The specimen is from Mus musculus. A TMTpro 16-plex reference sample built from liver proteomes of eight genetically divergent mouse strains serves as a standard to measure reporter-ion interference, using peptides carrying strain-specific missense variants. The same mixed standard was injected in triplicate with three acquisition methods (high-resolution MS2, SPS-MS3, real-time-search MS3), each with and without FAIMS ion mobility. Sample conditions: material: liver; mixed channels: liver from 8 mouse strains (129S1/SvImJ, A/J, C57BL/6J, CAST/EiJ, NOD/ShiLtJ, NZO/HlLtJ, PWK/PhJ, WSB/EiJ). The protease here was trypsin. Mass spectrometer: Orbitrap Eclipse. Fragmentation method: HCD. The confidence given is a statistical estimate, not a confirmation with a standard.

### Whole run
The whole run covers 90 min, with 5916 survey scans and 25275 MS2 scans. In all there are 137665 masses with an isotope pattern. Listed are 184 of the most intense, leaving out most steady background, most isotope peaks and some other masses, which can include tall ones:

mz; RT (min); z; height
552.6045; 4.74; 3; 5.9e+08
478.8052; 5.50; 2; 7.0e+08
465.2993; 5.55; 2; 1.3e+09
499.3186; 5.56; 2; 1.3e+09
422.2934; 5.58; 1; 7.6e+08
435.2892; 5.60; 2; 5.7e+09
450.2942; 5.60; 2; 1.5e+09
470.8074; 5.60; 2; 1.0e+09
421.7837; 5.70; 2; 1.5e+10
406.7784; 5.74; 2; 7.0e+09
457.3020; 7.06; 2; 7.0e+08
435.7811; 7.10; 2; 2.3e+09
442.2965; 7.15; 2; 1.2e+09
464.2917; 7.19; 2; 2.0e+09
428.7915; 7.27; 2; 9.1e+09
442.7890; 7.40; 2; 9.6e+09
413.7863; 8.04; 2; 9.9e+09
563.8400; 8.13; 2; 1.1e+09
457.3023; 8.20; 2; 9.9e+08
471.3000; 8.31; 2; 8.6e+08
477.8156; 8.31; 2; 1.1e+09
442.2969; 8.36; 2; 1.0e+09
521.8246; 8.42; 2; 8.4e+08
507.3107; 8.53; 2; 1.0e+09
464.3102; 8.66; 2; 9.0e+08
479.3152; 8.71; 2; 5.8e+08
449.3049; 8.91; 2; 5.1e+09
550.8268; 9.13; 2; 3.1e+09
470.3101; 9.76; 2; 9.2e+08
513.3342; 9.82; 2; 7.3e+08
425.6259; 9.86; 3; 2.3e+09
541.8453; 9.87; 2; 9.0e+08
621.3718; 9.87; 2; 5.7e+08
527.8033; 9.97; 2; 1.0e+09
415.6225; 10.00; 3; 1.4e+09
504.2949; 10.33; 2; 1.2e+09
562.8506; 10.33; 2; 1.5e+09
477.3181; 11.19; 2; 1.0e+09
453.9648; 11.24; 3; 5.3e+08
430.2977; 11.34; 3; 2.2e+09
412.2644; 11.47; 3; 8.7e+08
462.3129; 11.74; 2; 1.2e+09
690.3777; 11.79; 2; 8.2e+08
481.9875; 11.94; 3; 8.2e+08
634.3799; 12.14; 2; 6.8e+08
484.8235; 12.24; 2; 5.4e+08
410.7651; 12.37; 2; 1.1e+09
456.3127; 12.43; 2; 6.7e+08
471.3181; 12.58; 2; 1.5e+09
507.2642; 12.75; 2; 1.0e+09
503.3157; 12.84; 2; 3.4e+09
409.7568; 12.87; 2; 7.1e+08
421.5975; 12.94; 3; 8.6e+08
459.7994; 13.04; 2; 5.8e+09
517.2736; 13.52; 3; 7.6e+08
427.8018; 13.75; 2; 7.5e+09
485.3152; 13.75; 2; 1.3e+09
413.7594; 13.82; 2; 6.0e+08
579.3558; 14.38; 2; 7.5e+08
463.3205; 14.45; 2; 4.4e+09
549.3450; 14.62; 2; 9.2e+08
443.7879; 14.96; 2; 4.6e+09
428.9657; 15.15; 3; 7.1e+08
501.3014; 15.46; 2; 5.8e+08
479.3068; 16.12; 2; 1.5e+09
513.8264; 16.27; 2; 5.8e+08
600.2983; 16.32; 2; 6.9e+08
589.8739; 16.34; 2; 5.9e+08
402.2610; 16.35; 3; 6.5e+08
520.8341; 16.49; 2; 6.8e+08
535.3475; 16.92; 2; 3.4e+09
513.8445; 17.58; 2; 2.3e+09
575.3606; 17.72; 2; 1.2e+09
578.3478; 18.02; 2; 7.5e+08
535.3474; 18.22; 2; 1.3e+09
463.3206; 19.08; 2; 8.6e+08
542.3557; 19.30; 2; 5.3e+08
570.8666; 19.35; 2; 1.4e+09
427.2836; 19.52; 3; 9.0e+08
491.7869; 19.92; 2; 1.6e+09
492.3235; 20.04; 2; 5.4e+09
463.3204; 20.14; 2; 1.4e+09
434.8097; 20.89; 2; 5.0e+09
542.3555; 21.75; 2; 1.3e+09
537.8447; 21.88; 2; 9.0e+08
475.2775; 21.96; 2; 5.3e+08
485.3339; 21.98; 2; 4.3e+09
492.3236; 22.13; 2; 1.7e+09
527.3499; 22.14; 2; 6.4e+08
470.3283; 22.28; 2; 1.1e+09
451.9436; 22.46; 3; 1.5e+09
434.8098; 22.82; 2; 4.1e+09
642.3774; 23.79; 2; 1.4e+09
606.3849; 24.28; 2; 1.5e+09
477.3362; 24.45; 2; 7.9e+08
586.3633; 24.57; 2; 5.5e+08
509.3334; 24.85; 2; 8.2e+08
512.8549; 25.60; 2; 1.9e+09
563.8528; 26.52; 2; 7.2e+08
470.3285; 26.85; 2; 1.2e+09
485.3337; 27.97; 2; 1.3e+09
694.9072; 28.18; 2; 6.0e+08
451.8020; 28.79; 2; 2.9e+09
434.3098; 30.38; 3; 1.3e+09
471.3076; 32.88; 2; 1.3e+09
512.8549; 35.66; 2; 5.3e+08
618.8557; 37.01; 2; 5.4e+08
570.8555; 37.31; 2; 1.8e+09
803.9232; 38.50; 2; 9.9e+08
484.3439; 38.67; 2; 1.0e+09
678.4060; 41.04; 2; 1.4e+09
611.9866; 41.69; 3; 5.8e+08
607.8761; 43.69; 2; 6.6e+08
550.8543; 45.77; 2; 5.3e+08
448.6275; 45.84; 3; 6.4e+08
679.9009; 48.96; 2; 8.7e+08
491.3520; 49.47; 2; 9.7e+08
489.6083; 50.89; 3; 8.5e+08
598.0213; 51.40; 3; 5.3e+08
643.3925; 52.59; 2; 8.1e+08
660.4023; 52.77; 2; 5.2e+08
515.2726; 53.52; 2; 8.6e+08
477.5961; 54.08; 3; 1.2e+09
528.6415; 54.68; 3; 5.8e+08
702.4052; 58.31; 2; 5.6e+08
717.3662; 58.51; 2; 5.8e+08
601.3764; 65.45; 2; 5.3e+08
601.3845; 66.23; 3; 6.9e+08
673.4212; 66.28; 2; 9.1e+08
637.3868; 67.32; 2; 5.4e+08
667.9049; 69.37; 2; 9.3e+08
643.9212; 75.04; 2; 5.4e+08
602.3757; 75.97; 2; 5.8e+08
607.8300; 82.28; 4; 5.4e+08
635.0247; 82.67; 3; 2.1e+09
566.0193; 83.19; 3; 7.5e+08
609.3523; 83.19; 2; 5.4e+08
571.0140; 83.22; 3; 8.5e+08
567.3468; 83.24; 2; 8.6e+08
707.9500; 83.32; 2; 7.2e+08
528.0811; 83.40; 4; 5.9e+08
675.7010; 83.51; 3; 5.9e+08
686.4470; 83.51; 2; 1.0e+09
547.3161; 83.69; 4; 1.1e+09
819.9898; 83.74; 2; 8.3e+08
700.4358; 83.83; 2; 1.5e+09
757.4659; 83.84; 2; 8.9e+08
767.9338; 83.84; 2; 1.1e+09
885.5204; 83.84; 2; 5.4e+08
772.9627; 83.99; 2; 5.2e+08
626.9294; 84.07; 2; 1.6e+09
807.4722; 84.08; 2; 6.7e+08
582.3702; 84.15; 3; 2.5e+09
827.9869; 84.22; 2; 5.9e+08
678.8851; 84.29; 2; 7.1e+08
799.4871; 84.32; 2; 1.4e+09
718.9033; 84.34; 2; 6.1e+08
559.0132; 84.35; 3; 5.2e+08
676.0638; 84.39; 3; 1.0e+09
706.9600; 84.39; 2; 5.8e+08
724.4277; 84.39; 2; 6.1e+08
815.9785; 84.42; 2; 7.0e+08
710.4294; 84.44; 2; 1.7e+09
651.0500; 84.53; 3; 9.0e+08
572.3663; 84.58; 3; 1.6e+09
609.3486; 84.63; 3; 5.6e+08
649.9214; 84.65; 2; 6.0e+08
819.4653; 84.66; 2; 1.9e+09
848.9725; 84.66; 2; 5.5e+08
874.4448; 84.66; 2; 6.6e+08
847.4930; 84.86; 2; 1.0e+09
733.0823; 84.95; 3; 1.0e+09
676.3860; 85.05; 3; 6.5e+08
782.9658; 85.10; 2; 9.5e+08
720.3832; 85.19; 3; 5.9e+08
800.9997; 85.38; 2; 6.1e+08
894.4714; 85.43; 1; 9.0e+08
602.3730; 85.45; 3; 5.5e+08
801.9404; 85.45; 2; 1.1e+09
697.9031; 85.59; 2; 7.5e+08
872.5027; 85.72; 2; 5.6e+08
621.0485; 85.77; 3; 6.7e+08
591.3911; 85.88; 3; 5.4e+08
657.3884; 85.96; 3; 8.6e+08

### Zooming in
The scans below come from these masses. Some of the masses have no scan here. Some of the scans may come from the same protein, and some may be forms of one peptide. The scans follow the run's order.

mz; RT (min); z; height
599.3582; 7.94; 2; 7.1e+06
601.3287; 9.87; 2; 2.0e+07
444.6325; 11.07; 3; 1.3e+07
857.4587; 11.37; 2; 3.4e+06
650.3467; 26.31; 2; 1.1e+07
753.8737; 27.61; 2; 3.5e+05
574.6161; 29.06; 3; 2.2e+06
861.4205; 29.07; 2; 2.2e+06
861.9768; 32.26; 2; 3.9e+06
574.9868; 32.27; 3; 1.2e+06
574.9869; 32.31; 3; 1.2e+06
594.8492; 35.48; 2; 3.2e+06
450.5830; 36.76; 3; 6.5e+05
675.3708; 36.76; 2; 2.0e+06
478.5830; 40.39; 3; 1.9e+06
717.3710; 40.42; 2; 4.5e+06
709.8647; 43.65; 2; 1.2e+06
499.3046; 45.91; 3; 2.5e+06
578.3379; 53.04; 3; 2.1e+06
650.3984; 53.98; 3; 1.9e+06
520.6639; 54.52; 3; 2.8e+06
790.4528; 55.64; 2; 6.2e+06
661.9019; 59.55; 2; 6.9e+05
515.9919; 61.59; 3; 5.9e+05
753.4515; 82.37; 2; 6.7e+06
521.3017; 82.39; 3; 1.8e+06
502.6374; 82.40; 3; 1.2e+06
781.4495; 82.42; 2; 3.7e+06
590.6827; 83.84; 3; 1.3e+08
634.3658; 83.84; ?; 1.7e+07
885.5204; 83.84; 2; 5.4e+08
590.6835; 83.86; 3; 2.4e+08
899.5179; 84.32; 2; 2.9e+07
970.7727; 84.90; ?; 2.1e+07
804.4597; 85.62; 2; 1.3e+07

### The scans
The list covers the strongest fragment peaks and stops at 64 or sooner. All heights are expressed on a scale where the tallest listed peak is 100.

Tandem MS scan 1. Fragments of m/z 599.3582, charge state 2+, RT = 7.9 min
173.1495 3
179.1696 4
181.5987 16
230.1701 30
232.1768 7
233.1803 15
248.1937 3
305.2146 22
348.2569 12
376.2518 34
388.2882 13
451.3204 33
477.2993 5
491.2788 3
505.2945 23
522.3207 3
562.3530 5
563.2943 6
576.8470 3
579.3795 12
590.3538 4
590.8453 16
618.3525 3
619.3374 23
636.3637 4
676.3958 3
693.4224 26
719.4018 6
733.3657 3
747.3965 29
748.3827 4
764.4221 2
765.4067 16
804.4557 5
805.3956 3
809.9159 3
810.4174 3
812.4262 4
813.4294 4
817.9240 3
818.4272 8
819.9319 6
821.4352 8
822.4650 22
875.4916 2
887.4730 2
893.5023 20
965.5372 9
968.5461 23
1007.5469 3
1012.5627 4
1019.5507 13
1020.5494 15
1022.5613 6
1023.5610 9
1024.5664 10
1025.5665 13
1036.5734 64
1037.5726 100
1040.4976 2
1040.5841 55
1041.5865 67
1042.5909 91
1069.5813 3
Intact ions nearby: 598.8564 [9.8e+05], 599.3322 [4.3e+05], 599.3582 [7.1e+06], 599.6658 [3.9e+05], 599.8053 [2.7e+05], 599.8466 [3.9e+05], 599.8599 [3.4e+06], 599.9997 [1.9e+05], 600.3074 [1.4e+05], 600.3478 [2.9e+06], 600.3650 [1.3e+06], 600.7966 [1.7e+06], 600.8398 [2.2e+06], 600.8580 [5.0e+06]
Possible identities:
1. [TMTpro]-AEGGGAK[TMTpro], 98%
Protein: Elongation factor Tu, mitochondrial (Tufm, Q8BFR5)
Fragment ions:
- y1, 451.3204
- y3, 579.3795
- y5, 693.4224
- y6, 822.4650
- b1, 376.2518
- b2, 505.2945
- b4, 619.3374
- b6, 747.3965
- y3-17, 562.3530
- y5-17, 676.3958
- y6-18, 804.4557
- a1, 348.2569
- a2, 477.2993
- a6, 719.4018
- precursor-18(2+), 590.3538
- precursor-17(2+), 590.8453
- cleaved tag, 305.2146

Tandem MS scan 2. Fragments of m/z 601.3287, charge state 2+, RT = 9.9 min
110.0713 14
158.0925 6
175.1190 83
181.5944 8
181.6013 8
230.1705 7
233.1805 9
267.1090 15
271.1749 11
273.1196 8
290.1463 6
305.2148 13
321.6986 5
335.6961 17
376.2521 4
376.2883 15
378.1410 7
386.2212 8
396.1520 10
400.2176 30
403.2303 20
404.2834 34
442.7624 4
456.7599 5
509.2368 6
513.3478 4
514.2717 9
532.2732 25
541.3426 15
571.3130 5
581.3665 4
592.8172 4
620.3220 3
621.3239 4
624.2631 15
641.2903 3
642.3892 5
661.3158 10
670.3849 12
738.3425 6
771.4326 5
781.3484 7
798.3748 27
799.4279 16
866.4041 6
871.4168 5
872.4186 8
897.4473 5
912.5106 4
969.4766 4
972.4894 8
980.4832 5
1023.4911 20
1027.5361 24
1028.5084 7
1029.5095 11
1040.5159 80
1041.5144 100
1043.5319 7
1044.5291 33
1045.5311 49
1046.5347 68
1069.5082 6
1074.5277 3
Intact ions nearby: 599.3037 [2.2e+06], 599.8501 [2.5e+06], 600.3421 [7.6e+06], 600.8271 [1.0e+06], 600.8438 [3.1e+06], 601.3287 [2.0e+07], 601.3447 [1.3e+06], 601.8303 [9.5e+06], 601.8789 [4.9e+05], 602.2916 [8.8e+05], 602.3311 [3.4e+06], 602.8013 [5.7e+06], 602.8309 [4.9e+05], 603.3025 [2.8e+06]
Possible identities:
1. [TMTpro]-VHEEIDR, 60%
2. [TMTpro]-VHEELDR, 40%
Protein: Cytochrome P450 2A5 (Cyp2a5, P20852) (or a close relative)
Fragment ions for the first candidate:
- y1, 175.1190
- y2, 290.1463
- y3, 403.2303
- y4, 532.2732
- y5, 661.3158
- y6, 798.3748
- b1, 404.2834
- b2, 541.3426
- b3, 670.3849
- b4, 799.4279
- b4(2+), 400.2176
- b5, 912.5106
- b5(2+), 456.7599
- b6, 1027.5361
- b6(2+), 514.2717
- y1-17, 158.0925
- y2-17, 273.1196
- y6-17, 781.3484
- a1, 376.2883
- a2, 513.3478
- a3, 642.3892
- a4, 771.4326
- precursor-17(2+), 592.8172
- internal HEE-18, 378.1410
- internal HEE, 396.1520
- internal HEEI, 509.2368
- immonium H, 110.0713
- cleaved tag, 305.2148

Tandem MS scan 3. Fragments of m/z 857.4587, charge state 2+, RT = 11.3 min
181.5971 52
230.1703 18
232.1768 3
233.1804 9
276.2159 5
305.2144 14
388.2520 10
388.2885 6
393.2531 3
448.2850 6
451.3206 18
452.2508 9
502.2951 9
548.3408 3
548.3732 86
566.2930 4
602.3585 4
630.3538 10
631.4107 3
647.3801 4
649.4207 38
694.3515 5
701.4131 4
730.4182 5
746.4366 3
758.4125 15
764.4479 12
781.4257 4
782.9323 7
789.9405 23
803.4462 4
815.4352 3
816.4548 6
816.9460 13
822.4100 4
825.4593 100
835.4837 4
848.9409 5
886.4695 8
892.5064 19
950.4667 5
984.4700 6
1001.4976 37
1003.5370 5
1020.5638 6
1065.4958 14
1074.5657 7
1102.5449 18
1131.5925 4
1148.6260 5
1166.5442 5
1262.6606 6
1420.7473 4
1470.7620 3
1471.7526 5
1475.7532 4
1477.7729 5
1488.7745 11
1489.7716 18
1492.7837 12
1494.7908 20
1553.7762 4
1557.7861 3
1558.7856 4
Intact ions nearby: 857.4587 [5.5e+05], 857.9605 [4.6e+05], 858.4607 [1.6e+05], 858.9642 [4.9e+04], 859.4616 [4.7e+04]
Possible identities:
1. [TMTpro]-M[Oxidation]NQQGADTPK[TMTpro], 99%
Protein: SEC14-like protein 2 (Sec14l2, Q99J08)
Fragment ions:
- y1, 451.3206
- y2, 548.3732
- y3, 649.4207
- y4, 764.4479
- y5, 835.4837
- y6, 892.5064
- y7, 1020.5638
- y8, 1148.6260
- y9, 1262.6606
- b1, 452.2508
- b2, 566.2930
- b3, 694.3515
- b4, 822.4100
- b6, 950.4667
- b7, 1065.4958
- b8, 1166.5442
- y3-18, 631.4107
- y4-18, 746.4366
- y7-17, 1003.5370
- y8-17, 1131.5925
- b2-64, 502.2951
- b3-64, 630.3538
- b4-64, 758.4125
- b5-64, 815.4352
- b6-64, 886.4695
- b7-64, 1001.4976
- b8-64, 1102.5449
- precursor-64(2+), 825.4593
- precursor-17(2+), 848.9409
- cleaved tag, 305.2144

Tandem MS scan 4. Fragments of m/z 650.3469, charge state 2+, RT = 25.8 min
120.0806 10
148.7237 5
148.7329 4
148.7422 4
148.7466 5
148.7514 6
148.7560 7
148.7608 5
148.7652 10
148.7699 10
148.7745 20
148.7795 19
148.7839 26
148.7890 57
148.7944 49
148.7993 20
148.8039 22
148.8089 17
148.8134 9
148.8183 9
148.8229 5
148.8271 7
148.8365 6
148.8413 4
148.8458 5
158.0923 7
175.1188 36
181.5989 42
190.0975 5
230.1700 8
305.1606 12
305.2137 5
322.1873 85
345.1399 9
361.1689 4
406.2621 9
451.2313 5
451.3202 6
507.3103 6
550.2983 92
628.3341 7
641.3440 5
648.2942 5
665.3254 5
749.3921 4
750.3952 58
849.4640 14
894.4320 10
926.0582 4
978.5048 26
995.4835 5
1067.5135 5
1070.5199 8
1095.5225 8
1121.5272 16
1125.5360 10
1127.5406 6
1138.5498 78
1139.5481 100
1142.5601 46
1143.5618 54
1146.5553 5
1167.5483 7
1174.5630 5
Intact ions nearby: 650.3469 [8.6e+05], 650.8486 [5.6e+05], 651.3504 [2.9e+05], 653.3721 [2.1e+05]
Possible identities:
1. [TMTpro]-TTQDVEFR, 99%
Protein: Cytochrome P450 2C70 (Cyp2c70, Q91W64)
Fragment ions:
- y1, 175.1188
- y2, 322.1873
- y3, 451.2313
- y4, 550.2983
- y5, 665.3254
- y7, 894.4320
- b1, 406.2621
- b2, 507.3103
- b4, 750.3952
- b5, 849.4640
- b6, 978.5048
- y1-17, 158.0923
- y2-17, 305.1606
- y5-17, 648.2942
- precursor-18(2+), 641.3440
- internal TQD, 345.1399
- immonium F, 120.0806
- cleaved tag, 305.2137

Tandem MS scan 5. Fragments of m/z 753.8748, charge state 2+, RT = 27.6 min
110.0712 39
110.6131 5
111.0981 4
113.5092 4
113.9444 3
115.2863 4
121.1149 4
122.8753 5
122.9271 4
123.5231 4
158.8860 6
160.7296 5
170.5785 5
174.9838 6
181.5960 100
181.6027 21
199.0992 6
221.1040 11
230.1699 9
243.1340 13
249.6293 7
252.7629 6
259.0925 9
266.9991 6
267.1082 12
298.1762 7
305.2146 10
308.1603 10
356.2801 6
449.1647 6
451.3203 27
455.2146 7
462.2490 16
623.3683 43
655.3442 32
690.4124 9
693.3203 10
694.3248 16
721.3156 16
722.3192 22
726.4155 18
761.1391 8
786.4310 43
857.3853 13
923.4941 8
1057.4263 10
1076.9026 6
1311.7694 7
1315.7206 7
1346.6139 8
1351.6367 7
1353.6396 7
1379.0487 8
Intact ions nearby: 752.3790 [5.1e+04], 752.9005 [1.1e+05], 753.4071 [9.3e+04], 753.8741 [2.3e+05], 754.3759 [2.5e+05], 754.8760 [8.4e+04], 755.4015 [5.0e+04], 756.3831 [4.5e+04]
Possible identities: unassigned

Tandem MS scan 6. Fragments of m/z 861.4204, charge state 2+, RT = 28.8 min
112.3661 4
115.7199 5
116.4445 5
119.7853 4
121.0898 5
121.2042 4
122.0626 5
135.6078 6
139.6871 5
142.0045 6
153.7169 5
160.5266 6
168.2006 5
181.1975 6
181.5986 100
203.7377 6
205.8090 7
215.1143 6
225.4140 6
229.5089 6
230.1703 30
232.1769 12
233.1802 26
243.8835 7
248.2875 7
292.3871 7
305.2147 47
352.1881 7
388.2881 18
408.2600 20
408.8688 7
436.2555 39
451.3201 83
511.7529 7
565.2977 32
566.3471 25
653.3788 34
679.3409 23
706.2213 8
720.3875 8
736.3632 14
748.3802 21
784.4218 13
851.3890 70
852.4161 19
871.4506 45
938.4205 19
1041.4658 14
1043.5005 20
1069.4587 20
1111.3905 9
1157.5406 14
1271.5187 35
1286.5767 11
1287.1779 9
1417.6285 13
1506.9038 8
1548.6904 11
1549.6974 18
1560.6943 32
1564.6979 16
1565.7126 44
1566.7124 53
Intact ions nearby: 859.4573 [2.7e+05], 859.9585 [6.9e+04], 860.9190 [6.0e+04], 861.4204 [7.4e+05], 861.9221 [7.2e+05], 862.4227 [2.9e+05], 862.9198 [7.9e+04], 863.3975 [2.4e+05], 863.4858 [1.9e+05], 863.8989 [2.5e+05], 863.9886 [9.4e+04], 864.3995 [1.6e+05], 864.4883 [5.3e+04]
Possible identities:
1. [TMTpro]-MENGDSMSDK[TMTpro], 99%
Protein: Cytochrome P450 4A10 (Cyp4a10, O88833)
Fragment ions:
- y1, 451.3201
- y2, 566.3471
- y3, 653.3788
- y4, 784.4218
- y5, 871.4506
- y7, 1043.5005
- y8, 1157.5406
- y9, 1286.5767
- b1, 436.2555
- b2, 565.2977
- b3, 679.3409
- b4, 736.3632
- b5, 851.3890
- b6, 938.4205
- b7, 1069.4587
- b9, 1271.5187
- a1, 408.2600
- a7, 1041.4658
- precursor-18(2+), 852.4161
- cleaved tag, 305.2147

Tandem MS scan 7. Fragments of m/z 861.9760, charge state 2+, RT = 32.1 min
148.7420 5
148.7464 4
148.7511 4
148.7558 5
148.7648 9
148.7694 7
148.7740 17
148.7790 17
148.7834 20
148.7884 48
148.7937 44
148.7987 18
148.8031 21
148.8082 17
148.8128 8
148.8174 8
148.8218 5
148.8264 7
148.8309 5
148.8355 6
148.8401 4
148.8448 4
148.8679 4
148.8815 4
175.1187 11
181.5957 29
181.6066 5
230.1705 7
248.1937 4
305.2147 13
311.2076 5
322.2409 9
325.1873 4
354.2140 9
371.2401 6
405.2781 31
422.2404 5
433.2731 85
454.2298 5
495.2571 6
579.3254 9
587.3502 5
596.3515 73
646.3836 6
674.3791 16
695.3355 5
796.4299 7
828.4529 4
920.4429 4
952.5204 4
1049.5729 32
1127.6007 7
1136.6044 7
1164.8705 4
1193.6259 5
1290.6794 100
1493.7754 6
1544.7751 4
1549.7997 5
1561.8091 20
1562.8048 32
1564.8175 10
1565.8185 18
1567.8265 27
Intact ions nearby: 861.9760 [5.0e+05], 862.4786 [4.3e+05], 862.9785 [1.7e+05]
Possible identities:
1. [TMTpro]-QPGSPGVAEPGAPVR, 99%
Protein: Solute carrier family 35 (UDP-N-acetylglucosamine (UDP-GlcNAc) transporter), member 3 (Slc35a3, E9Q3V2)
Fragment ions:
- y1, 175.1187
- y3, 371.2401
- y6, 596.3515
- y8, 796.4299
- y10, 952.5204
- y11, 1049.5729
- y12, 1136.6044
- y13, 1193.6259
- y14, 1290.6794
- b1, 433.2731
- b3, 587.3502
- b4, 674.3791
- b6, 828.4529
- b9, 1127.6007
- y3-17, 354.2140
- y6-17, 579.3254
- a1, 405.2781
- a4, 646.3836
- internal PGVA, 325.1873
- internal PGAPV, 422.2404
- internal PGVAE, 454.2298
- internal PGSPGV, 495.2571
- cleaved tag, 305.2147

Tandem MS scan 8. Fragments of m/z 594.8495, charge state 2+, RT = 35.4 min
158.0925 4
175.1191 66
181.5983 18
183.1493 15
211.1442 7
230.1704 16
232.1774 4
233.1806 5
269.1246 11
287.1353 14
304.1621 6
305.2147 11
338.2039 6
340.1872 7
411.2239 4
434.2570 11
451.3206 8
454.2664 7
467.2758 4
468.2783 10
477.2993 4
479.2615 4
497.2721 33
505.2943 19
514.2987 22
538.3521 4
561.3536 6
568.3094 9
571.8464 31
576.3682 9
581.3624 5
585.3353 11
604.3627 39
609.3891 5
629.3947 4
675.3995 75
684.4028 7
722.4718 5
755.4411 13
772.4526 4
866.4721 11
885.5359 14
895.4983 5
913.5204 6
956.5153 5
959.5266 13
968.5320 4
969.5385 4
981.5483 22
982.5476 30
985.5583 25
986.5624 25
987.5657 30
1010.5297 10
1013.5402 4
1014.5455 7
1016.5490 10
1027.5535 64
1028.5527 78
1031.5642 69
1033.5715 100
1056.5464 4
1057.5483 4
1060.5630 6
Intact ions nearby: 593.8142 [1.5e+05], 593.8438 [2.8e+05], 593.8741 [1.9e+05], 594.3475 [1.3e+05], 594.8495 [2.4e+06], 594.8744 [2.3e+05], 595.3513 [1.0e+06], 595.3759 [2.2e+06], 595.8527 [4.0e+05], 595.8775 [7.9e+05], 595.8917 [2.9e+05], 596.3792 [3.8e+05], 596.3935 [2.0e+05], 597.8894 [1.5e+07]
Possible identities:
1. [TMTpro]-T[Formyl]AVAPIER, 90%
Protein: ADP/ATP translocase 2 (Slc25a5, P51881) (or a close relative)
Fragment ions:
- y1, 175.1191
- y2, 304.1621
- y4, 514.2987
- y5, 585.3353
- y6, 684.4028
- y7, 755.4411
- b1, 434.2570
- b2, 505.2943
- b3, 604.3627
- b4, 675.3995
- b5, 772.4526
- b6, 885.5359
- y1-17, 158.0925
- y2-17, 287.1353
- y4-17, 497.2721
- y5-17, 568.3094
- a2, 477.2993
- a3, 576.3682
- internal PIE, 340.1872
- internal APIE, 411.2239
- cleaved tag, 305.2147

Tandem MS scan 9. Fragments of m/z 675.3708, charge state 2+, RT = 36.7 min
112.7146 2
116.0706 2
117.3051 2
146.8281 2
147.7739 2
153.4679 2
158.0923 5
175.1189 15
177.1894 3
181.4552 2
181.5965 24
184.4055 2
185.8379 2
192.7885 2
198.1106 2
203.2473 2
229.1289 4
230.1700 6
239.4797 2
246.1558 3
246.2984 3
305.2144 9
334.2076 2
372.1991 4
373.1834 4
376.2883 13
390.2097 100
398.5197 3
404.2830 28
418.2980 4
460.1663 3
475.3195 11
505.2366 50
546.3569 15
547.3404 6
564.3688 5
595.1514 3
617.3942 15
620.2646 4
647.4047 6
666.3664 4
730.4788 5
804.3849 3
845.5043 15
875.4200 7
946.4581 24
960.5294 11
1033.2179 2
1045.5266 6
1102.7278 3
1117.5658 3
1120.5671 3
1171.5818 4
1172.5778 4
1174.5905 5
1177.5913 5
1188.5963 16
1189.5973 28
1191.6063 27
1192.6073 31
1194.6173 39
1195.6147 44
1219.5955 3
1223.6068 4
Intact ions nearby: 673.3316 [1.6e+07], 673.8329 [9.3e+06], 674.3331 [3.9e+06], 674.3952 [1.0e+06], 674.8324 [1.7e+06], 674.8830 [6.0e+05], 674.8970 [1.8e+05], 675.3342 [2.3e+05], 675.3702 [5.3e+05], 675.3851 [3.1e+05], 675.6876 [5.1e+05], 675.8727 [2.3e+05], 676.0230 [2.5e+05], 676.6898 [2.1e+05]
Possible identities:
1. [TMTpro]-VAAALDDGSAR, 99%
Protein: Thymidine phosphorylase (Tymp, Q99N42)
Fragment ions:
- y1, 175.1189
- y2, 246.1558
- y4, 390.2097
- y5, 505.2366
- y6, 620.2646
- y8, 804.3849
- y9, 875.4200
- y10, 946.4581
- b1, 404.2830
- b2, 475.3195
- b3, 546.3569
- b4, 617.3942
- b5, 730.4788
- b6, 845.5043
- b7, 960.5294
- y1-17, 158.0923
- y2-17, 229.1289
- y4-18, 372.1991
- y4-17, 373.1834
- a1, 376.2883
- precursor-18(2+), 666.3664
- cleaved tag, 305.2144

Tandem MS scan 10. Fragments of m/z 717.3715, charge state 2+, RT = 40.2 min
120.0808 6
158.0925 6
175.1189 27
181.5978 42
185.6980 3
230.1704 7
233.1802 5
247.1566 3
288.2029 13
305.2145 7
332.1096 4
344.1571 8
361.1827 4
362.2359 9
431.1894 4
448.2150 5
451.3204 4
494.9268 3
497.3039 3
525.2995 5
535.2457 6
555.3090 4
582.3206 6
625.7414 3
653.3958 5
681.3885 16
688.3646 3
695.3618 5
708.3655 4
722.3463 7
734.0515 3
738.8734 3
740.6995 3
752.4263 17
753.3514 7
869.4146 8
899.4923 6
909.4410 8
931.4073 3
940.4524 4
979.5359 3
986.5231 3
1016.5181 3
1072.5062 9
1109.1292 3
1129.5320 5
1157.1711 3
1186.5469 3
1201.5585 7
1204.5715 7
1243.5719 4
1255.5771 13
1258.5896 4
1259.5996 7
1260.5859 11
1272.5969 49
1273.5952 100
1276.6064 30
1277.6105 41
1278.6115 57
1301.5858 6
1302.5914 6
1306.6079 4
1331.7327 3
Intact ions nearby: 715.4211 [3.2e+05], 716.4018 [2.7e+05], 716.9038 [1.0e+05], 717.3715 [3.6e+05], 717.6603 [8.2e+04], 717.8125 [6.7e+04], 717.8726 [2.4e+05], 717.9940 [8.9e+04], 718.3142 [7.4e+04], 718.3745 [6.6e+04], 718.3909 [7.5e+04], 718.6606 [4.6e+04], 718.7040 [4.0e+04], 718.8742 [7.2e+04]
Possible identities:
1. [TMTpro]-GYGVAFSSGER, 99%
Protein: a variant or close relative of Cytochrome P450 2A5 (Cyp2a5, P20852)
Fragment ions:
- y1, 175.1189
- y3, 361.1827
- y4, 448.2150
- y5, 535.2457
- y7, 753.3514
- y9, 909.4410
- y10, 1072.5062
- b1, 362.2359
- b2, 525.2995
- b3, 582.3206
- b4, 681.3885
- b5, 752.4263
- b6, 899.4923
- b7, 986.5231
- y1-17, 158.0925
- y3-17, 344.1571
- y4-17, 431.1894
- a2, 497.3039
- a4, 653.3958
- precursor-18(2+), 708.3655
- immonium F, 120.0808
- cleaved tag, 305.2145

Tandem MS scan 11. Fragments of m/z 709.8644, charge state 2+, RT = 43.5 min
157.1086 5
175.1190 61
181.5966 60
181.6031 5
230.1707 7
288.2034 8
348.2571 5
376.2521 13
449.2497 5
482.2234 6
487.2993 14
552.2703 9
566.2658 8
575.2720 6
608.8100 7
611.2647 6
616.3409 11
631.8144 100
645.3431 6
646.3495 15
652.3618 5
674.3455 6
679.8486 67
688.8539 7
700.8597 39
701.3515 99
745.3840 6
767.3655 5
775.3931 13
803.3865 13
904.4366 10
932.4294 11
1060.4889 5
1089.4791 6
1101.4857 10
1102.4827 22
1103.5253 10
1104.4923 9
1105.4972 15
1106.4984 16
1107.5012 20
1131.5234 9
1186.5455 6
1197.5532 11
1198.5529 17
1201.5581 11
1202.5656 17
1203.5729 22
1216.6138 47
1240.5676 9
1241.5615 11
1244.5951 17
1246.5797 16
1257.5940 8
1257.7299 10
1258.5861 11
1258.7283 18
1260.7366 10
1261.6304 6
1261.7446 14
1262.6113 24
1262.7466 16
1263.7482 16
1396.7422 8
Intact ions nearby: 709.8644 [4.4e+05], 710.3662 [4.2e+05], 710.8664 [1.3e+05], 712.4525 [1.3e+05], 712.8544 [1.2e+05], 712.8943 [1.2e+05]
Possible identities:
1. [TMTpro]-AFEEEQALR, carrying a sodium ion in place of a proton (+21.982 Da) at an undetermined site, 90%
Protein: 4-hydroxyphenylpyruvate dioxygenase (Hpd, P49429)
Fragment ions:
- y1, 175.1190
- y2, 288.2034
- y4, 487.2993
- y5, 616.3409
- y6, 745.3840
- b1, 376.2521
- b3, 674.3455
- b4, 803.3865
- b5, 932.4294
- b6, 1060.4889
- b7, 1131.5234
- y1-18, 157.1086
- a1, 348.2571
- a3, 646.3495
- a4, 775.3931
- a5, 904.4366
- a7, 1103.5253
- precursor-18(2+), 700.8597
- precursor-17(2+), 701.3515

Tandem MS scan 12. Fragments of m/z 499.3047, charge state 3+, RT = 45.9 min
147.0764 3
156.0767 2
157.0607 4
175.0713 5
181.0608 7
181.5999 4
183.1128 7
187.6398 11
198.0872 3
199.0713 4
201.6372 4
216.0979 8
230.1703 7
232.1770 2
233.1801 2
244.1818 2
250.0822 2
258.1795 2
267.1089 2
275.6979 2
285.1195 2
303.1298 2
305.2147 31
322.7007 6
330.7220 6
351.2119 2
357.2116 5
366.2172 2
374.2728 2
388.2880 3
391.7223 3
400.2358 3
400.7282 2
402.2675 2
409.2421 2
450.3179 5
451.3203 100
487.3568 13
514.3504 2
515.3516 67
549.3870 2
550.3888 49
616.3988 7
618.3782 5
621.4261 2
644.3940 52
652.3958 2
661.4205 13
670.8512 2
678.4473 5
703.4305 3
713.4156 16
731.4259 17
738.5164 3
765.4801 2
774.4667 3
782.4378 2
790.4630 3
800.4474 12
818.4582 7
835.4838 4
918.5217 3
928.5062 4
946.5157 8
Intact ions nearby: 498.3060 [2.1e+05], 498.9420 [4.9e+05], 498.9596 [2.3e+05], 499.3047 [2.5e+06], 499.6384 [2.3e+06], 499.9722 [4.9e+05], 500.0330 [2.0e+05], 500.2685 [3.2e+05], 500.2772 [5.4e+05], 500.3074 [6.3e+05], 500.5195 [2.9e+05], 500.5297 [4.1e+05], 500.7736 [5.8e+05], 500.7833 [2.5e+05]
Possible identities:
1. [TMTpro]-PLESSQVK[TMTpro], 99%
Protein: TFG protein (Tfg, Q9Z1A1)
Fragment ions:
- y1, 451.3203
- y2, 550.3888
- y2(2+), 275.6979
- y3, 678.4473
- y4, 765.4801
- b1, 402.2675
- b2, 515.3516
- b3, 644.3940
- b4, 731.4259
- b5, 818.4582
- b6, 946.5157
- y3-17, 661.4205
- y5-17, 835.4838
- b4-18, 713.4156
- b5-18, 800.4474
- b6-18, 928.5062
- a1, 374.2728
- a2, 487.3568
- a3, 616.3988
- a4, 703.4305
- a5, 790.4630
- a6, 918.5217
- internal SS-28, 147.0764
- internal SS-18, 157.0607
- internal SS, 175.0713
- internal SQ-18, 198.0872
- internal SQ, 216.0979
- internal SSQ-18, 285.1195
- internal SSQ, 303.1298
- cleaved tag, 305.2147

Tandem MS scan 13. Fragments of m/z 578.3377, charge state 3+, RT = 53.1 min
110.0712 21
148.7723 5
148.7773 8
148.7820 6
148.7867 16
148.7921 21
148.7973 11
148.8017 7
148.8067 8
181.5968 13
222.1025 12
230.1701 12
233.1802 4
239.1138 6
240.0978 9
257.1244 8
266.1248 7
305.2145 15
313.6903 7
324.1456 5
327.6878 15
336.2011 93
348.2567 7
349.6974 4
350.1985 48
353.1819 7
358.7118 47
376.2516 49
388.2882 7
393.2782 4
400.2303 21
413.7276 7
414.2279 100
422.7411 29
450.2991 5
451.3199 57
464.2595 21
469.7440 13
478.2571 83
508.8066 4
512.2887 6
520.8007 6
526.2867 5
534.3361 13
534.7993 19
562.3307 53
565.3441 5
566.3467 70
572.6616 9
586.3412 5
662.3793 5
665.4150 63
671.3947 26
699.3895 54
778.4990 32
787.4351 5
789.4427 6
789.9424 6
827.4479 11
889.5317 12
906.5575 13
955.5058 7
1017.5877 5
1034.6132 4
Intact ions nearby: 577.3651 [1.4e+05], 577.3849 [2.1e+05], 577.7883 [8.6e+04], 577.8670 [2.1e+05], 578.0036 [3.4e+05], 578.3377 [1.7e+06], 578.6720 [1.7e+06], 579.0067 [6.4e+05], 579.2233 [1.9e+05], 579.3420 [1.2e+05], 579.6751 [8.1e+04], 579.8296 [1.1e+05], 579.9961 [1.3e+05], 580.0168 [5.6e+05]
Possible identities:
1. [TMTpro]-AWHQQLVDK[TMTpro], 99%
Protein: Thymidine phosphorylase (Tymp, Q99N42)
Fragment ions:
- y1, 451.3199
- y2, 566.3467
- y3, 665.4150
- y4, 778.4990
- y5, 906.5575
- y6, 1034.6132
- y7(2+), 586.3412
- b1, 376.2516
- b2, 562.3307
- b3, 699.3895
- b3(2+), 350.1985
- b4, 827.4479
- b4(2+), 414.2279
- b5, 955.5058
- b5(2+), 478.2571
- b6(2+), 534.7993
- y5-17, 889.5317
- y6-17, 1017.5877
- y6-18(2+), 508.8066
- b5-17(2+), 469.7440
- b6-17(2+), 526.2867
- a1, 348.2567
- a2, 534.3361
- a3, 671.3947
- precursor-17(3+), 572.6616
- internal QQ, 257.1244
- internal HQ, 266.1248
- internal WH, 324.1456
- immonium H, 110.0712
- cleaved tag, 305.2145

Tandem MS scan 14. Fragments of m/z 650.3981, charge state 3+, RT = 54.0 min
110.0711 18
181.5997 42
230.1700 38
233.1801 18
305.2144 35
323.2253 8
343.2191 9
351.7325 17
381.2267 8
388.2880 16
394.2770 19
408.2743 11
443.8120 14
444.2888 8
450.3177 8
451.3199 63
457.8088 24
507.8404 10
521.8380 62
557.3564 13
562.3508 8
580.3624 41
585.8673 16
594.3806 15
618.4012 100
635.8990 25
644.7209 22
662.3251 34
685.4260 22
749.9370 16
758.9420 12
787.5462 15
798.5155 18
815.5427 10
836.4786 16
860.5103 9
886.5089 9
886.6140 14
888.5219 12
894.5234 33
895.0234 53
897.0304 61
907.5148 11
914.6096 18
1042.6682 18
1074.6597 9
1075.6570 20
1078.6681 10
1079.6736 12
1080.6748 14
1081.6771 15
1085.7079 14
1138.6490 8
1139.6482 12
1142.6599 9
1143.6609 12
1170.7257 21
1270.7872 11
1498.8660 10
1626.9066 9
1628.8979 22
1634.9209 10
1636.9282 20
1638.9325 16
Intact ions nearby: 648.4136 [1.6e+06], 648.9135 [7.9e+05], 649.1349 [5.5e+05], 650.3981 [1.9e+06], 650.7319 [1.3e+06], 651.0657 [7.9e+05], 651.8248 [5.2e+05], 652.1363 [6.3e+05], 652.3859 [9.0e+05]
Possible identities:
1. [TMTpro]-RLQLVQAGQAEK[TMTpro], 99%
Protein: Phenylalanine--tRNA ligase alpha subunit (Farsa, Q8C0C7)
Fragment ions:
- y1, 451.3199
- y2, 580.3624
- y5, 836.4786
- y6, 907.5148
- b3(2+), 351.7325
- b4, 815.5427
- b4(2+), 408.2743
- b5, 914.6096
- b5(2+), 457.8088
- b6, 1042.6682
- b6(2+), 521.8380
- b7(2+), 557.3564
- b8, 1170.7257
- b8(2+), 585.8673
- b11, 1498.8660
- b11(2+), 749.9370
- y2-18, 562.3508
- y4-18(2+), 381.2267
- b3-17(2+), 343.2191
- b4-17, 798.5155
- a4, 787.5462
- a5, 886.6140
- precursor-17(3+), 644.7209
- cleaved tag, 305.2144

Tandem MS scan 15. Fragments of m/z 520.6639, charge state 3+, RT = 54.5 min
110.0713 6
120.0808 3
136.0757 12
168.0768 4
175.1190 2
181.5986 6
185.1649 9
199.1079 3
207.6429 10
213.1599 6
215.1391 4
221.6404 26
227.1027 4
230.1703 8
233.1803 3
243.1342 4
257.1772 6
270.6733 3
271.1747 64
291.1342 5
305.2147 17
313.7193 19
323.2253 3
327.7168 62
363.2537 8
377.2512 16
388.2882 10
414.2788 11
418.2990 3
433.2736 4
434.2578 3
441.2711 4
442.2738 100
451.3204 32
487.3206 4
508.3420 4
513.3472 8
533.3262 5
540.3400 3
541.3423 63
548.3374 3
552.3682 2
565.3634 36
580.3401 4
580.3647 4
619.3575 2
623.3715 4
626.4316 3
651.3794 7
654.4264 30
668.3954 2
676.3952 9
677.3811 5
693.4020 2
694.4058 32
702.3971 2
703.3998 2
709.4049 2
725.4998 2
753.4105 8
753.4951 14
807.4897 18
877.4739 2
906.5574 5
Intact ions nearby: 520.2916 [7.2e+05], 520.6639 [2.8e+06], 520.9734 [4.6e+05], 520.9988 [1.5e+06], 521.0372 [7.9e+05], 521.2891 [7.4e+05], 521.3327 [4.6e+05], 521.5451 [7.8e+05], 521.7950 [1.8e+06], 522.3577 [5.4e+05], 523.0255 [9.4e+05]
Possible identities:
1. [TMTpro]-HVLVIENK[TMTpro], 99%
Protein: Lysosomal alpha-mannosidase (Man2b1, O09159)
Fragment ions:
- y1, 451.3204
- y2, 565.3634
- y3, 694.4058
- y4, 807.4897
- y5, 906.5574
- b1, 442.2738
- b1(2+), 221.6404
- b2, 541.3423
- b2(2+), 271.1747
- b3, 654.4264
- b3(2+), 327.7168
- b4, 753.4951
- b4(2+), 377.2512
- y2-17, 548.3374
- y3-18, 676.3952
- y3-17, 677.3811
- a1, 414.2788
- a2, 513.3472
- a3, 626.4316
- a4, 725.4998
- internal VL-28, 185.1649
- internal VL, 213.1599
- internal IE-28, 215.1391
- internal IE, 243.1342
- immonium H, 110.0713
- cleaved tag, 305.2147

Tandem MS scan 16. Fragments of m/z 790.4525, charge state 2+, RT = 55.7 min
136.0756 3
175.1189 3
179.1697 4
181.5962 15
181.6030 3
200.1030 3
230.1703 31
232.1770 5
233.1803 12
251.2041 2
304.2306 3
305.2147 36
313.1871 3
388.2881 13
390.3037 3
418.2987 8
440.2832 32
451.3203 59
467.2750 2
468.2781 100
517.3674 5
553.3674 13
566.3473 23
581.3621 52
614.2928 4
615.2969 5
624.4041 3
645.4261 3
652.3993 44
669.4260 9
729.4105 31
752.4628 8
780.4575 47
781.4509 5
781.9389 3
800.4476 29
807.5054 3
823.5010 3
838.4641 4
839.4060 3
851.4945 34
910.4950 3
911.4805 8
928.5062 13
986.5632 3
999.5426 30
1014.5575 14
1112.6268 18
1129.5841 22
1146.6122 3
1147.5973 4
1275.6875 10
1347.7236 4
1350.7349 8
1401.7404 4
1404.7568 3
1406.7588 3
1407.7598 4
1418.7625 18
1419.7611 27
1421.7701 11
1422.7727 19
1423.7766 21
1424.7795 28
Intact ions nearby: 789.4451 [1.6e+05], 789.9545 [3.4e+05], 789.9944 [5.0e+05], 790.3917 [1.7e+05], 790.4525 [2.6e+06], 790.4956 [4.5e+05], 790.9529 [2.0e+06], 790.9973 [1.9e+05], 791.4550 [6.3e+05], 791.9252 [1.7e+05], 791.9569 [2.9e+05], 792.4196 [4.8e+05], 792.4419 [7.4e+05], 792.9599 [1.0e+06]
Possible identities:
1. [TMTpro]-YIAQAYDK[TMTpro], 99%
Protein: Heat shock protein 75 kDa, mitochondrial (Trap1, Q9CQN1)
Fragment ions:
- y1, 451.3203
- y2, 566.3473
- y3, 729.4105
- y4, 800.4476
- y5, 928.5062
- y6, 999.5426
- y7, 1112.6268
- b1, 468.2781
- b2, 581.3621
- b3, 652.3993
- b4, 780.4575
- b5, 851.4945
- b6, 1014.5575
- b7, 1129.5841
- y5-18, 910.4950
- y5-17, 911.4805
- a1, 440.2832
- a2, 553.3674
- a3, 624.4041
- a4, 752.4628
- a5, 823.5010
- a6, 986.5632
- precursor-18(2+), 781.4509
- precursor-17(2+), 781.9389
- internal AQ, 200.1030
- internal IAQ, 313.1871
- immonium Y, 136.0756
- cleaved tag, 305.2147

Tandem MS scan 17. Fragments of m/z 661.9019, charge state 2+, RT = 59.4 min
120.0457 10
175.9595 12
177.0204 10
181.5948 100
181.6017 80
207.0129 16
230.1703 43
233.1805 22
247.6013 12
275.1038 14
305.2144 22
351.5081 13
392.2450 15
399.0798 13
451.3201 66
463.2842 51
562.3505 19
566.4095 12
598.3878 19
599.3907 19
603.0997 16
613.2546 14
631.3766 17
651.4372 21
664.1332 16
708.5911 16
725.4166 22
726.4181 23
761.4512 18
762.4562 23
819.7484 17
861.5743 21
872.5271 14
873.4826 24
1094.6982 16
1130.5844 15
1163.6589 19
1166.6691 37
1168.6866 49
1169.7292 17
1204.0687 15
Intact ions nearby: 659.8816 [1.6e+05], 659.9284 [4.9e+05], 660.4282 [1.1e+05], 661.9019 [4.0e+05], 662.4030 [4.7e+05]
Possible identities: none found

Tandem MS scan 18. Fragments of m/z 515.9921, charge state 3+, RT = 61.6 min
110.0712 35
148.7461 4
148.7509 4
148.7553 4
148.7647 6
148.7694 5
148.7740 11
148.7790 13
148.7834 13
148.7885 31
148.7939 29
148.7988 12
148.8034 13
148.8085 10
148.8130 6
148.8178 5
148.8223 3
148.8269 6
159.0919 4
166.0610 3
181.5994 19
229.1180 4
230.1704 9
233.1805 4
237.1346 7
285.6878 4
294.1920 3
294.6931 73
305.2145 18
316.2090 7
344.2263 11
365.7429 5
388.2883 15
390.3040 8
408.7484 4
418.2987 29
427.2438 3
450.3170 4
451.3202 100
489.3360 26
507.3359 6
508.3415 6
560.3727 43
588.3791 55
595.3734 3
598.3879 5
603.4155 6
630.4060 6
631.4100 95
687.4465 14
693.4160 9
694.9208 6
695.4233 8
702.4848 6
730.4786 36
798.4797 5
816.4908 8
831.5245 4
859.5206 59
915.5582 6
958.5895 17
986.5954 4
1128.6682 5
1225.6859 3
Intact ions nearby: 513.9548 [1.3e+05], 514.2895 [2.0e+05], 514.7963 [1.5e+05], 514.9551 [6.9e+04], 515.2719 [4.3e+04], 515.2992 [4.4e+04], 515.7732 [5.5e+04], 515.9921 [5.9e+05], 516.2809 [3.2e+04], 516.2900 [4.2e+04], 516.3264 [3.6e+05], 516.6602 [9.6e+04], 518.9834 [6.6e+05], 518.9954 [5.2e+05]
Possible identities:
1. [TMTpro]-IAAAVEVHK[TMTpro], 99%
Protein: Fumarate hydratase, mitochondrial (Fh, P97807)
Fragment ions:
- y1, 451.3202
- y2, 588.3791
- y2(2+), 294.6931
- y3, 687.4465
- y3(2+), 344.2263
- y4, 816.4908
- y4(2+), 408.7484
- y5, 915.5582
- y6, 986.5954
- y8, 1128.6682
- b1, 418.2987
- b2, 489.3360
- b3, 560.3727
- b4, 631.4100
- b5, 730.4786
- b6, 859.5206
- b7, 958.5895
- y4-18, 798.4797
- a1, 390.3040
- a4, 603.4155
- a5, 702.4848
- a6, 831.5245
- internal VE, 229.1180
- internal VH, 237.1346
- immonium H, 110.0712
- cleaved tag, 305.2145

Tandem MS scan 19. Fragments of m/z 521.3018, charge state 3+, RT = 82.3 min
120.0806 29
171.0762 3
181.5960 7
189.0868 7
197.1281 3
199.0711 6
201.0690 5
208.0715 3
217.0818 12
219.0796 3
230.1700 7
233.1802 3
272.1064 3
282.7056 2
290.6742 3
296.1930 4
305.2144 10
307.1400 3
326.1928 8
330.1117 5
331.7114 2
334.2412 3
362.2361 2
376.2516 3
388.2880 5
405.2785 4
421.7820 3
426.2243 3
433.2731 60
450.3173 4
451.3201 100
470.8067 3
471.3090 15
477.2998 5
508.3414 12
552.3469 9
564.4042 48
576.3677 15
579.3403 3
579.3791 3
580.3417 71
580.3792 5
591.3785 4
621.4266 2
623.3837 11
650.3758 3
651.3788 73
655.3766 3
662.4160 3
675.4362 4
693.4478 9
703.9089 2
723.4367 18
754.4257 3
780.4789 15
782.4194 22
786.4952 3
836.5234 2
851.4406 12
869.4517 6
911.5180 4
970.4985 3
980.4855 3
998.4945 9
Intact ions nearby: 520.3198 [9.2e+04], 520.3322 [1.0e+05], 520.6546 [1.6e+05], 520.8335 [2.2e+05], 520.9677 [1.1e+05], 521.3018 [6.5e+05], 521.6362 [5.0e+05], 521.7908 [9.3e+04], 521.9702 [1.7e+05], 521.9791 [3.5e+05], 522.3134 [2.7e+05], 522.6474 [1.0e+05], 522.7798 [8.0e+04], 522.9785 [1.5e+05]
Possible identities:
1. [TMTpro]-QFAMSELK[TMTpro], 99%
Protein: Cytochrome P450 4A10 (Cyp4a10, O88833)
Fragment ions:
- y1, 451.3201
- y2, 564.4042
- y2(2+), 282.7056
- y3, 693.4478
- y4, 780.4789
- y5, 911.5180
- b1, 433.2731
- b2, 580.3417
- b3, 651.3788
- b4, 782.4194
- b5, 869.4517
- b6, 998.4945
- y3-18, 675.4362
- b5-18, 851.4406
- b6-18, 980.4855
- a1, 405.2785
- a2, 552.3469
- a3, 623.3837
- a4, 754.4257
- a6, 970.4985
- internal SE-28, 189.0868
- internal SE-18, 199.0711
- internal MS-18, 201.0690
- internal SE, 217.0818
- internal MS, 219.0796
- immonium F, 120.0806
- cleaved tag, 305.2144

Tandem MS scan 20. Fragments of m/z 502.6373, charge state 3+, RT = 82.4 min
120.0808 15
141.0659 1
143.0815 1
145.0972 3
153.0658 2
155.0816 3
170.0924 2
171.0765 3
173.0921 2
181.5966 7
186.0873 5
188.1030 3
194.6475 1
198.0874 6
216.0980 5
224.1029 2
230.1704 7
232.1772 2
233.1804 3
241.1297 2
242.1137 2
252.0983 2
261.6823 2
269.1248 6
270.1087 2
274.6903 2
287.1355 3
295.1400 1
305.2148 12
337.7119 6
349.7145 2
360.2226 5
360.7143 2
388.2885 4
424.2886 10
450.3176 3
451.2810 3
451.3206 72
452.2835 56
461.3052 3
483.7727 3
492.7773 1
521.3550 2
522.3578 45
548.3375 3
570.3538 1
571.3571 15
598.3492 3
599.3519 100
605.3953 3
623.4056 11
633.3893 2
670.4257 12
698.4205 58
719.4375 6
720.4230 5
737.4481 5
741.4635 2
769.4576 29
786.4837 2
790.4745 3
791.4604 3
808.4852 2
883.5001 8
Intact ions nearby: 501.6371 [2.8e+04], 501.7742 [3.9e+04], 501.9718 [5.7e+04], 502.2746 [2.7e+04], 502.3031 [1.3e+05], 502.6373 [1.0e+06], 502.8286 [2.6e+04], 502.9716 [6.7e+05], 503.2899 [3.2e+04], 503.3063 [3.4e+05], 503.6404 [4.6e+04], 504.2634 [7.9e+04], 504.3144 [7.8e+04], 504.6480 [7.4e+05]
Possible identities:
1. [TMTpro]-FFVANTAK[TMTpro], 99%
Protein: Succinate--CoA ligase [GDP-forming] subunit beta, mitochondrial (Suclg2, Q9Z2I8)
Fragment ions:
- y1, 451.3206
- y2, 522.3578
- y2(2+), 261.6823
- y3, 623.4056
- y4, 737.4481
- y5, 808.4852
- b1, 452.2835
- b2, 599.3519
- b3, 698.4205
- b4, 769.4576
- b5, 883.5001
- y3-18, 605.3953
- y4-18, 719.4375
- y4-17, 720.4230
- y4-18(2+), 360.2226
- y4-17(2+), 360.7143
- y5-18, 790.4745
- y5-17, 791.4604
- a1, 424.2886
- a2, 571.3571
- a3, 670.4257
- a4, 741.4635
- internal TA-28, 145.0972
- internal TA-18, 155.0816
- internal TA, 173.0921
- internal AN, 186.0873
- internal NT-28, 188.1030
- internal NT-18, 198.0874
- internal NT, 216.0980
- internal ANT-18, 269.1248
- internal ANT, 287.1355
- immonium F, 120.0808
- cleaved tag, 305.2148

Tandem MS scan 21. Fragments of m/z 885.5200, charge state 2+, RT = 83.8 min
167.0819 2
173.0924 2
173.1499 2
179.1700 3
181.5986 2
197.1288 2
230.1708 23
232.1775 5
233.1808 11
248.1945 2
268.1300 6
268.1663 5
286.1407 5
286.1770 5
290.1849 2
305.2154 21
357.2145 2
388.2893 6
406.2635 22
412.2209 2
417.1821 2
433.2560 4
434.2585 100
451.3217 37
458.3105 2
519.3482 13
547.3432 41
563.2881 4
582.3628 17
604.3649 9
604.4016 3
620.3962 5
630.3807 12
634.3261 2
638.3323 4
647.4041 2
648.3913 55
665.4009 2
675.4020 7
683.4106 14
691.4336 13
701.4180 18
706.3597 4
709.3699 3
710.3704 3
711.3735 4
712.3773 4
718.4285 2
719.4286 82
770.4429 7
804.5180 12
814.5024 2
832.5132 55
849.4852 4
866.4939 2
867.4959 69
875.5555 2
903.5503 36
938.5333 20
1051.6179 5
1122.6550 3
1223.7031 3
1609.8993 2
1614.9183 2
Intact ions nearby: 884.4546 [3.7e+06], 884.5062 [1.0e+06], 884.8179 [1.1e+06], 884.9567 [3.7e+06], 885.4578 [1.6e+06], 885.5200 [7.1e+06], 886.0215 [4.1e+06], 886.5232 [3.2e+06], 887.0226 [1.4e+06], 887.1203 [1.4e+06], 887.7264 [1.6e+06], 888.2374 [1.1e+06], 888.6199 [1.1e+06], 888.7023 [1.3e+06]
Possible identities:
1. [TMTpro]-EITALAPSTMK[TMTpro], 99%
Protein: Actin, cytoplasmic 2 (Actg1, P63260) (or a close relative)
Fragment ions:
- y1, 451.3217
- y2, 582.3628
- y3, 683.4106
- y4, 770.4429
- y5, 867.4959
- y6, 938.5333
- y7, 1051.6179
- y8, 1122.6550
- y9, 1223.7031
- b1, 434.2585
- b2, 547.3432
- b3, 648.3913
- b4, 719.4286
- b5, 832.5132
- b6, 903.5503
- y3-18, 665.4009
- y5-18, 849.4852
- b3-18, 630.3807
- b4-18, 701.4180
- b5-18, 814.5024
- a1, 406.2635
- a2, 519.3482
- a3, 620.3962
- a4, 691.4336
- a5, 804.5180
- a6, 875.5555
- internal TA, 173.0924
- internal PST-18, 268.1300
- internal ITA-18, 268.1663
- internal PST, 286.1407
- internal ITA, 286.1770
- internal TALA, 357.2145
- internal PSTM, 417.1821
- cleaved tag, 305.2154

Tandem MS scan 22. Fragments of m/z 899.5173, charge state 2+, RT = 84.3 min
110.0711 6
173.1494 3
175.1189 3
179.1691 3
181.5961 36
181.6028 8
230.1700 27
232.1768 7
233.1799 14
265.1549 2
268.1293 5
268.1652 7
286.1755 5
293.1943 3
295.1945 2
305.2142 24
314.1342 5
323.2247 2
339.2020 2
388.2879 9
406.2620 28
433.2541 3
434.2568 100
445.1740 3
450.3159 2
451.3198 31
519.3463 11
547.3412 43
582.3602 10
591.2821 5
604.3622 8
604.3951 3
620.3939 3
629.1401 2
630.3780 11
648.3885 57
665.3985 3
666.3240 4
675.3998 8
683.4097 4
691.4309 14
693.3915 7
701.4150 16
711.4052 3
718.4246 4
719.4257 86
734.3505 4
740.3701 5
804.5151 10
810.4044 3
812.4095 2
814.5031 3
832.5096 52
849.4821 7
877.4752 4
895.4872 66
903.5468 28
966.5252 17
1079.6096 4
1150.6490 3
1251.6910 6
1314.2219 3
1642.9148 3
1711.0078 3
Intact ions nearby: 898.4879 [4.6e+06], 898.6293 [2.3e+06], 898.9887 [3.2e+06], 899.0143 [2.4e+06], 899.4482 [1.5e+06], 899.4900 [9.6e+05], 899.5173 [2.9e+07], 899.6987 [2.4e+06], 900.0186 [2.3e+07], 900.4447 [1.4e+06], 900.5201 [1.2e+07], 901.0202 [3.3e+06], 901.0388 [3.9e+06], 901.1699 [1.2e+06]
Against scan 21, this peptide measures about 27.99 Da heavier. Recurring here: that scan's b2, b3, b4, b5, b6, y1, y2 and y3. Shifted by that mass: scan 21's y5 to 895.4872, y6 to 966.5252, y7 to 1079.6096, y8 to 1150.6490, y9 to 1251.6910.
Possible identities:
1. [TMTpro]-EITALAPS[Formyl]TMK[TMTpro], 60%
2. [TMTpro]-EITALAPST[Formyl]MK[TMTpro], 30%
Protein: Actin, cytoplasmic 2 (Actg1, P63260) (or a close relative)
Fragment ions for the first candidate:
- y1, 451.3198
- y2, 582.3602
- y3, 683.4097
- y5, 895.4872
- y6, 966.5252
- y7, 1079.6096
- y8, 1150.6490
- y9, 1251.6910
- b1, 434.2568
- b2, 547.3412
- b3, 648.3885
- b4, 719.4257
- b5, 832.5096
- b6, 903.5468
- y3-18, 665.3985
- y5-18, 877.4752
- b3-18, 630.3780
- b4-18, 701.4150
- b5-18, 814.5031
- a1, 406.2620
- a2, 519.3463
- a3, 620.3939
- a4, 691.4309
- a5, 804.5151
- internal ITA-18, 268.1652
- internal ITA, 286.1755
- internal PS[Formyl]T, 314.1342
- internal PS[Formyl]TM, 445.1740
- cleaved tag, 305.2142

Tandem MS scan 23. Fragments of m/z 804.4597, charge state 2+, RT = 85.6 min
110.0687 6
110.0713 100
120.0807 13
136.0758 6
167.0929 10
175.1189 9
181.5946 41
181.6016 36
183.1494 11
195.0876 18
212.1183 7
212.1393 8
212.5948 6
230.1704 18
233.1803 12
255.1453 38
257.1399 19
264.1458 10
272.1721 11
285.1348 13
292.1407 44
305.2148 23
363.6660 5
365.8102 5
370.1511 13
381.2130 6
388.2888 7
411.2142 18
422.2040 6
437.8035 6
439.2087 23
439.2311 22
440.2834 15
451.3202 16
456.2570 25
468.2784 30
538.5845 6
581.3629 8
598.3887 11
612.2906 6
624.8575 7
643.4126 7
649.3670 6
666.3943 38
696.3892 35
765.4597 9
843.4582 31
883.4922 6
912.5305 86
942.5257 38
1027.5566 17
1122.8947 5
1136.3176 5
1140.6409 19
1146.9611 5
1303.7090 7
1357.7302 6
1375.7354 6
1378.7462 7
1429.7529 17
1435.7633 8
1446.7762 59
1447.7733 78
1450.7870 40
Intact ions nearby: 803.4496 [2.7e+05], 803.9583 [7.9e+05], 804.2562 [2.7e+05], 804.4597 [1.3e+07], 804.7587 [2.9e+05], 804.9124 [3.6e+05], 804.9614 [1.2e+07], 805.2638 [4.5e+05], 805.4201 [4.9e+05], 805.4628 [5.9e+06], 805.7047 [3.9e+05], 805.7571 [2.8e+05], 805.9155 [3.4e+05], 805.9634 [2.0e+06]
Possible identities:
1. [TMTpro]-YIDFVPIPSPR, 99%
Protein: Cytochrome P450 2C70 (Cyp2c70, Q91W64)
Fragment ions:
- y1, 175.1189
- y2, 272.1721
- y4, 456.2570
- y6, 666.3943
- y7, 765.4597
- y8, 912.5305
- y9, 1027.5566
- y10, 1140.6409
- b1, 468.2784
- b2, 581.3629
- b3, 696.3892
- b4, 843.4582
- b5, 942.5257
- y2-17, 255.1453
- y4-17, 439.2311
- y6-17, 649.3670
- a1, 440.2834
- immonium F, 120.0807
- immonium Y, 136.0758
- cleaved tag, 305.2148

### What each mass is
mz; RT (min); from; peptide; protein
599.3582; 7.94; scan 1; [TMTpro]-AEGGGAK[TMTpro]; Tufm
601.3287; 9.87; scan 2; [TMTpro]-VHEEIDR (I or L uncertain); Cyp2a5 (or a close relative)
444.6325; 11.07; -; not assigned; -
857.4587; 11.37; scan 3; [TMTpro]-M[Oxidation]NQQGADTPK[TMTpro]; Sec14l2
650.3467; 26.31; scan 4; [TMTpro]-TTQDVEFR; Cyp2c70
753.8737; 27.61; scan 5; not assigned; -
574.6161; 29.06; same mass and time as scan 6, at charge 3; [TMTpro]-MENGDSMSDK[TMTpro]; Cyp4a10
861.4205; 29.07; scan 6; [TMTpro]-MENGDSMSDK[TMTpro]; Cyp4a10
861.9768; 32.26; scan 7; [TMTpro]-QPGSPGVAEPGAPVR; Slc35a3
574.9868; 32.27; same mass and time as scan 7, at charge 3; [TMTpro]-QPGSPGVAEPGAPVR; Slc35a3
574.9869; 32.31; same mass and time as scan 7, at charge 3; [TMTpro]-QPGSPGVAEPGAPVR; Slc35a3
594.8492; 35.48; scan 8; [TMTpro]-T[Formyl]AVAPIER; Slc25a5 (or a close relative)
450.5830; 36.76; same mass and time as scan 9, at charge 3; [TMTpro]-VAAALDDGSAR; Tymp
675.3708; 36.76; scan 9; [TMTpro]-VAAALDDGSAR; Tymp
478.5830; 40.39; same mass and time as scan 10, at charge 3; [TMTpro]-GYGVAFSSGER; a variant or close relative of Cyp2a5
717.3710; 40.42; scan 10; [TMTpro]-GYGVAFSSGER; a variant or close relative of Cyp2a5
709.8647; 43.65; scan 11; [TMTpro]-AFEEEQALR plus a sodium ion in place of a proton (+21.982 Da), site not determined; Hpd
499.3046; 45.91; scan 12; [TMTpro]-PLESSQVK[TMTpro]; Tfg
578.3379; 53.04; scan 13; [TMTpro]-AWHQQLVDK[TMTpro]; Tymp
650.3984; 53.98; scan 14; [TMTpro]-RLQLVQAGQAEK[TMTpro]; Farsa
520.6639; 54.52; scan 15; [TMTpro]-HVLVIENK[TMTpro]; Man2b1
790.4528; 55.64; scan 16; [TMTpro]-YIAQAYDK[TMTpro]; Trap1
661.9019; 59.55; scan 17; not assigned; -
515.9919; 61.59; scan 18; [TMTpro]-IAAAVEVHK[TMTpro]; Fh
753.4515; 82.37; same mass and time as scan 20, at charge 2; [TMTpro]-FFVANTAK[TMTpro]; Suclg2
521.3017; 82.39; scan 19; [TMTpro]-QFAMSELK[TMTpro]; Cyp4a10
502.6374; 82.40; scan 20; [TMTpro]-FFVANTAK[TMTpro]; Suclg2
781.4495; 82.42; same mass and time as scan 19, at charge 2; [TMTpro]-QFAMSELK[TMTpro]; Cyp4a10
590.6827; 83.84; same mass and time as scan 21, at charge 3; [TMTpro]-EITALAPSTMK[TMTpro]; Actg1 (or a close relative)
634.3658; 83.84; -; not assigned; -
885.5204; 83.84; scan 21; [TMTpro]-EITALAPSTMK[TMTpro]; Actg1 (or a close relative)
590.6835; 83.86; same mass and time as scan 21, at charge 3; [TMTpro]-EITALAPSTMK[TMTpro]; Actg1 (or a close relative)
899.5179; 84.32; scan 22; [TMTpro]-EITALAPS[Formyl]TMK[TMTpro] (site uncertain); Actg1 (or a close relative)
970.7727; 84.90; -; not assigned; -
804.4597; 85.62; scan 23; [TMTpro]-YIDFVPIPSPR; Cyp2c70

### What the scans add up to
- Scans 2 and 10: 2 peptides of Cytochrome P450 2A5 (Cyp2a5, P20852) or of its close relatives.
- Scans 4 and 23: 2 peptides of Cytochrome P450 2C70 (Cyp2c70, Q91W64). These scans cover residues 357-367 and 369-376 of its 489 residues.
- Scans 6 and 19: 2 peptides of Cytochrome P450 4A10 (Cyp4a10, O88833). These scans cover residues 299-308 and 460-467 of its 509 residues.
- Scans 9 and 13: 2 peptides of Thymidine phosphorylase (Tymp, Q99N42). These scans cover residues 93-101 and 316-326 of its 471 residues.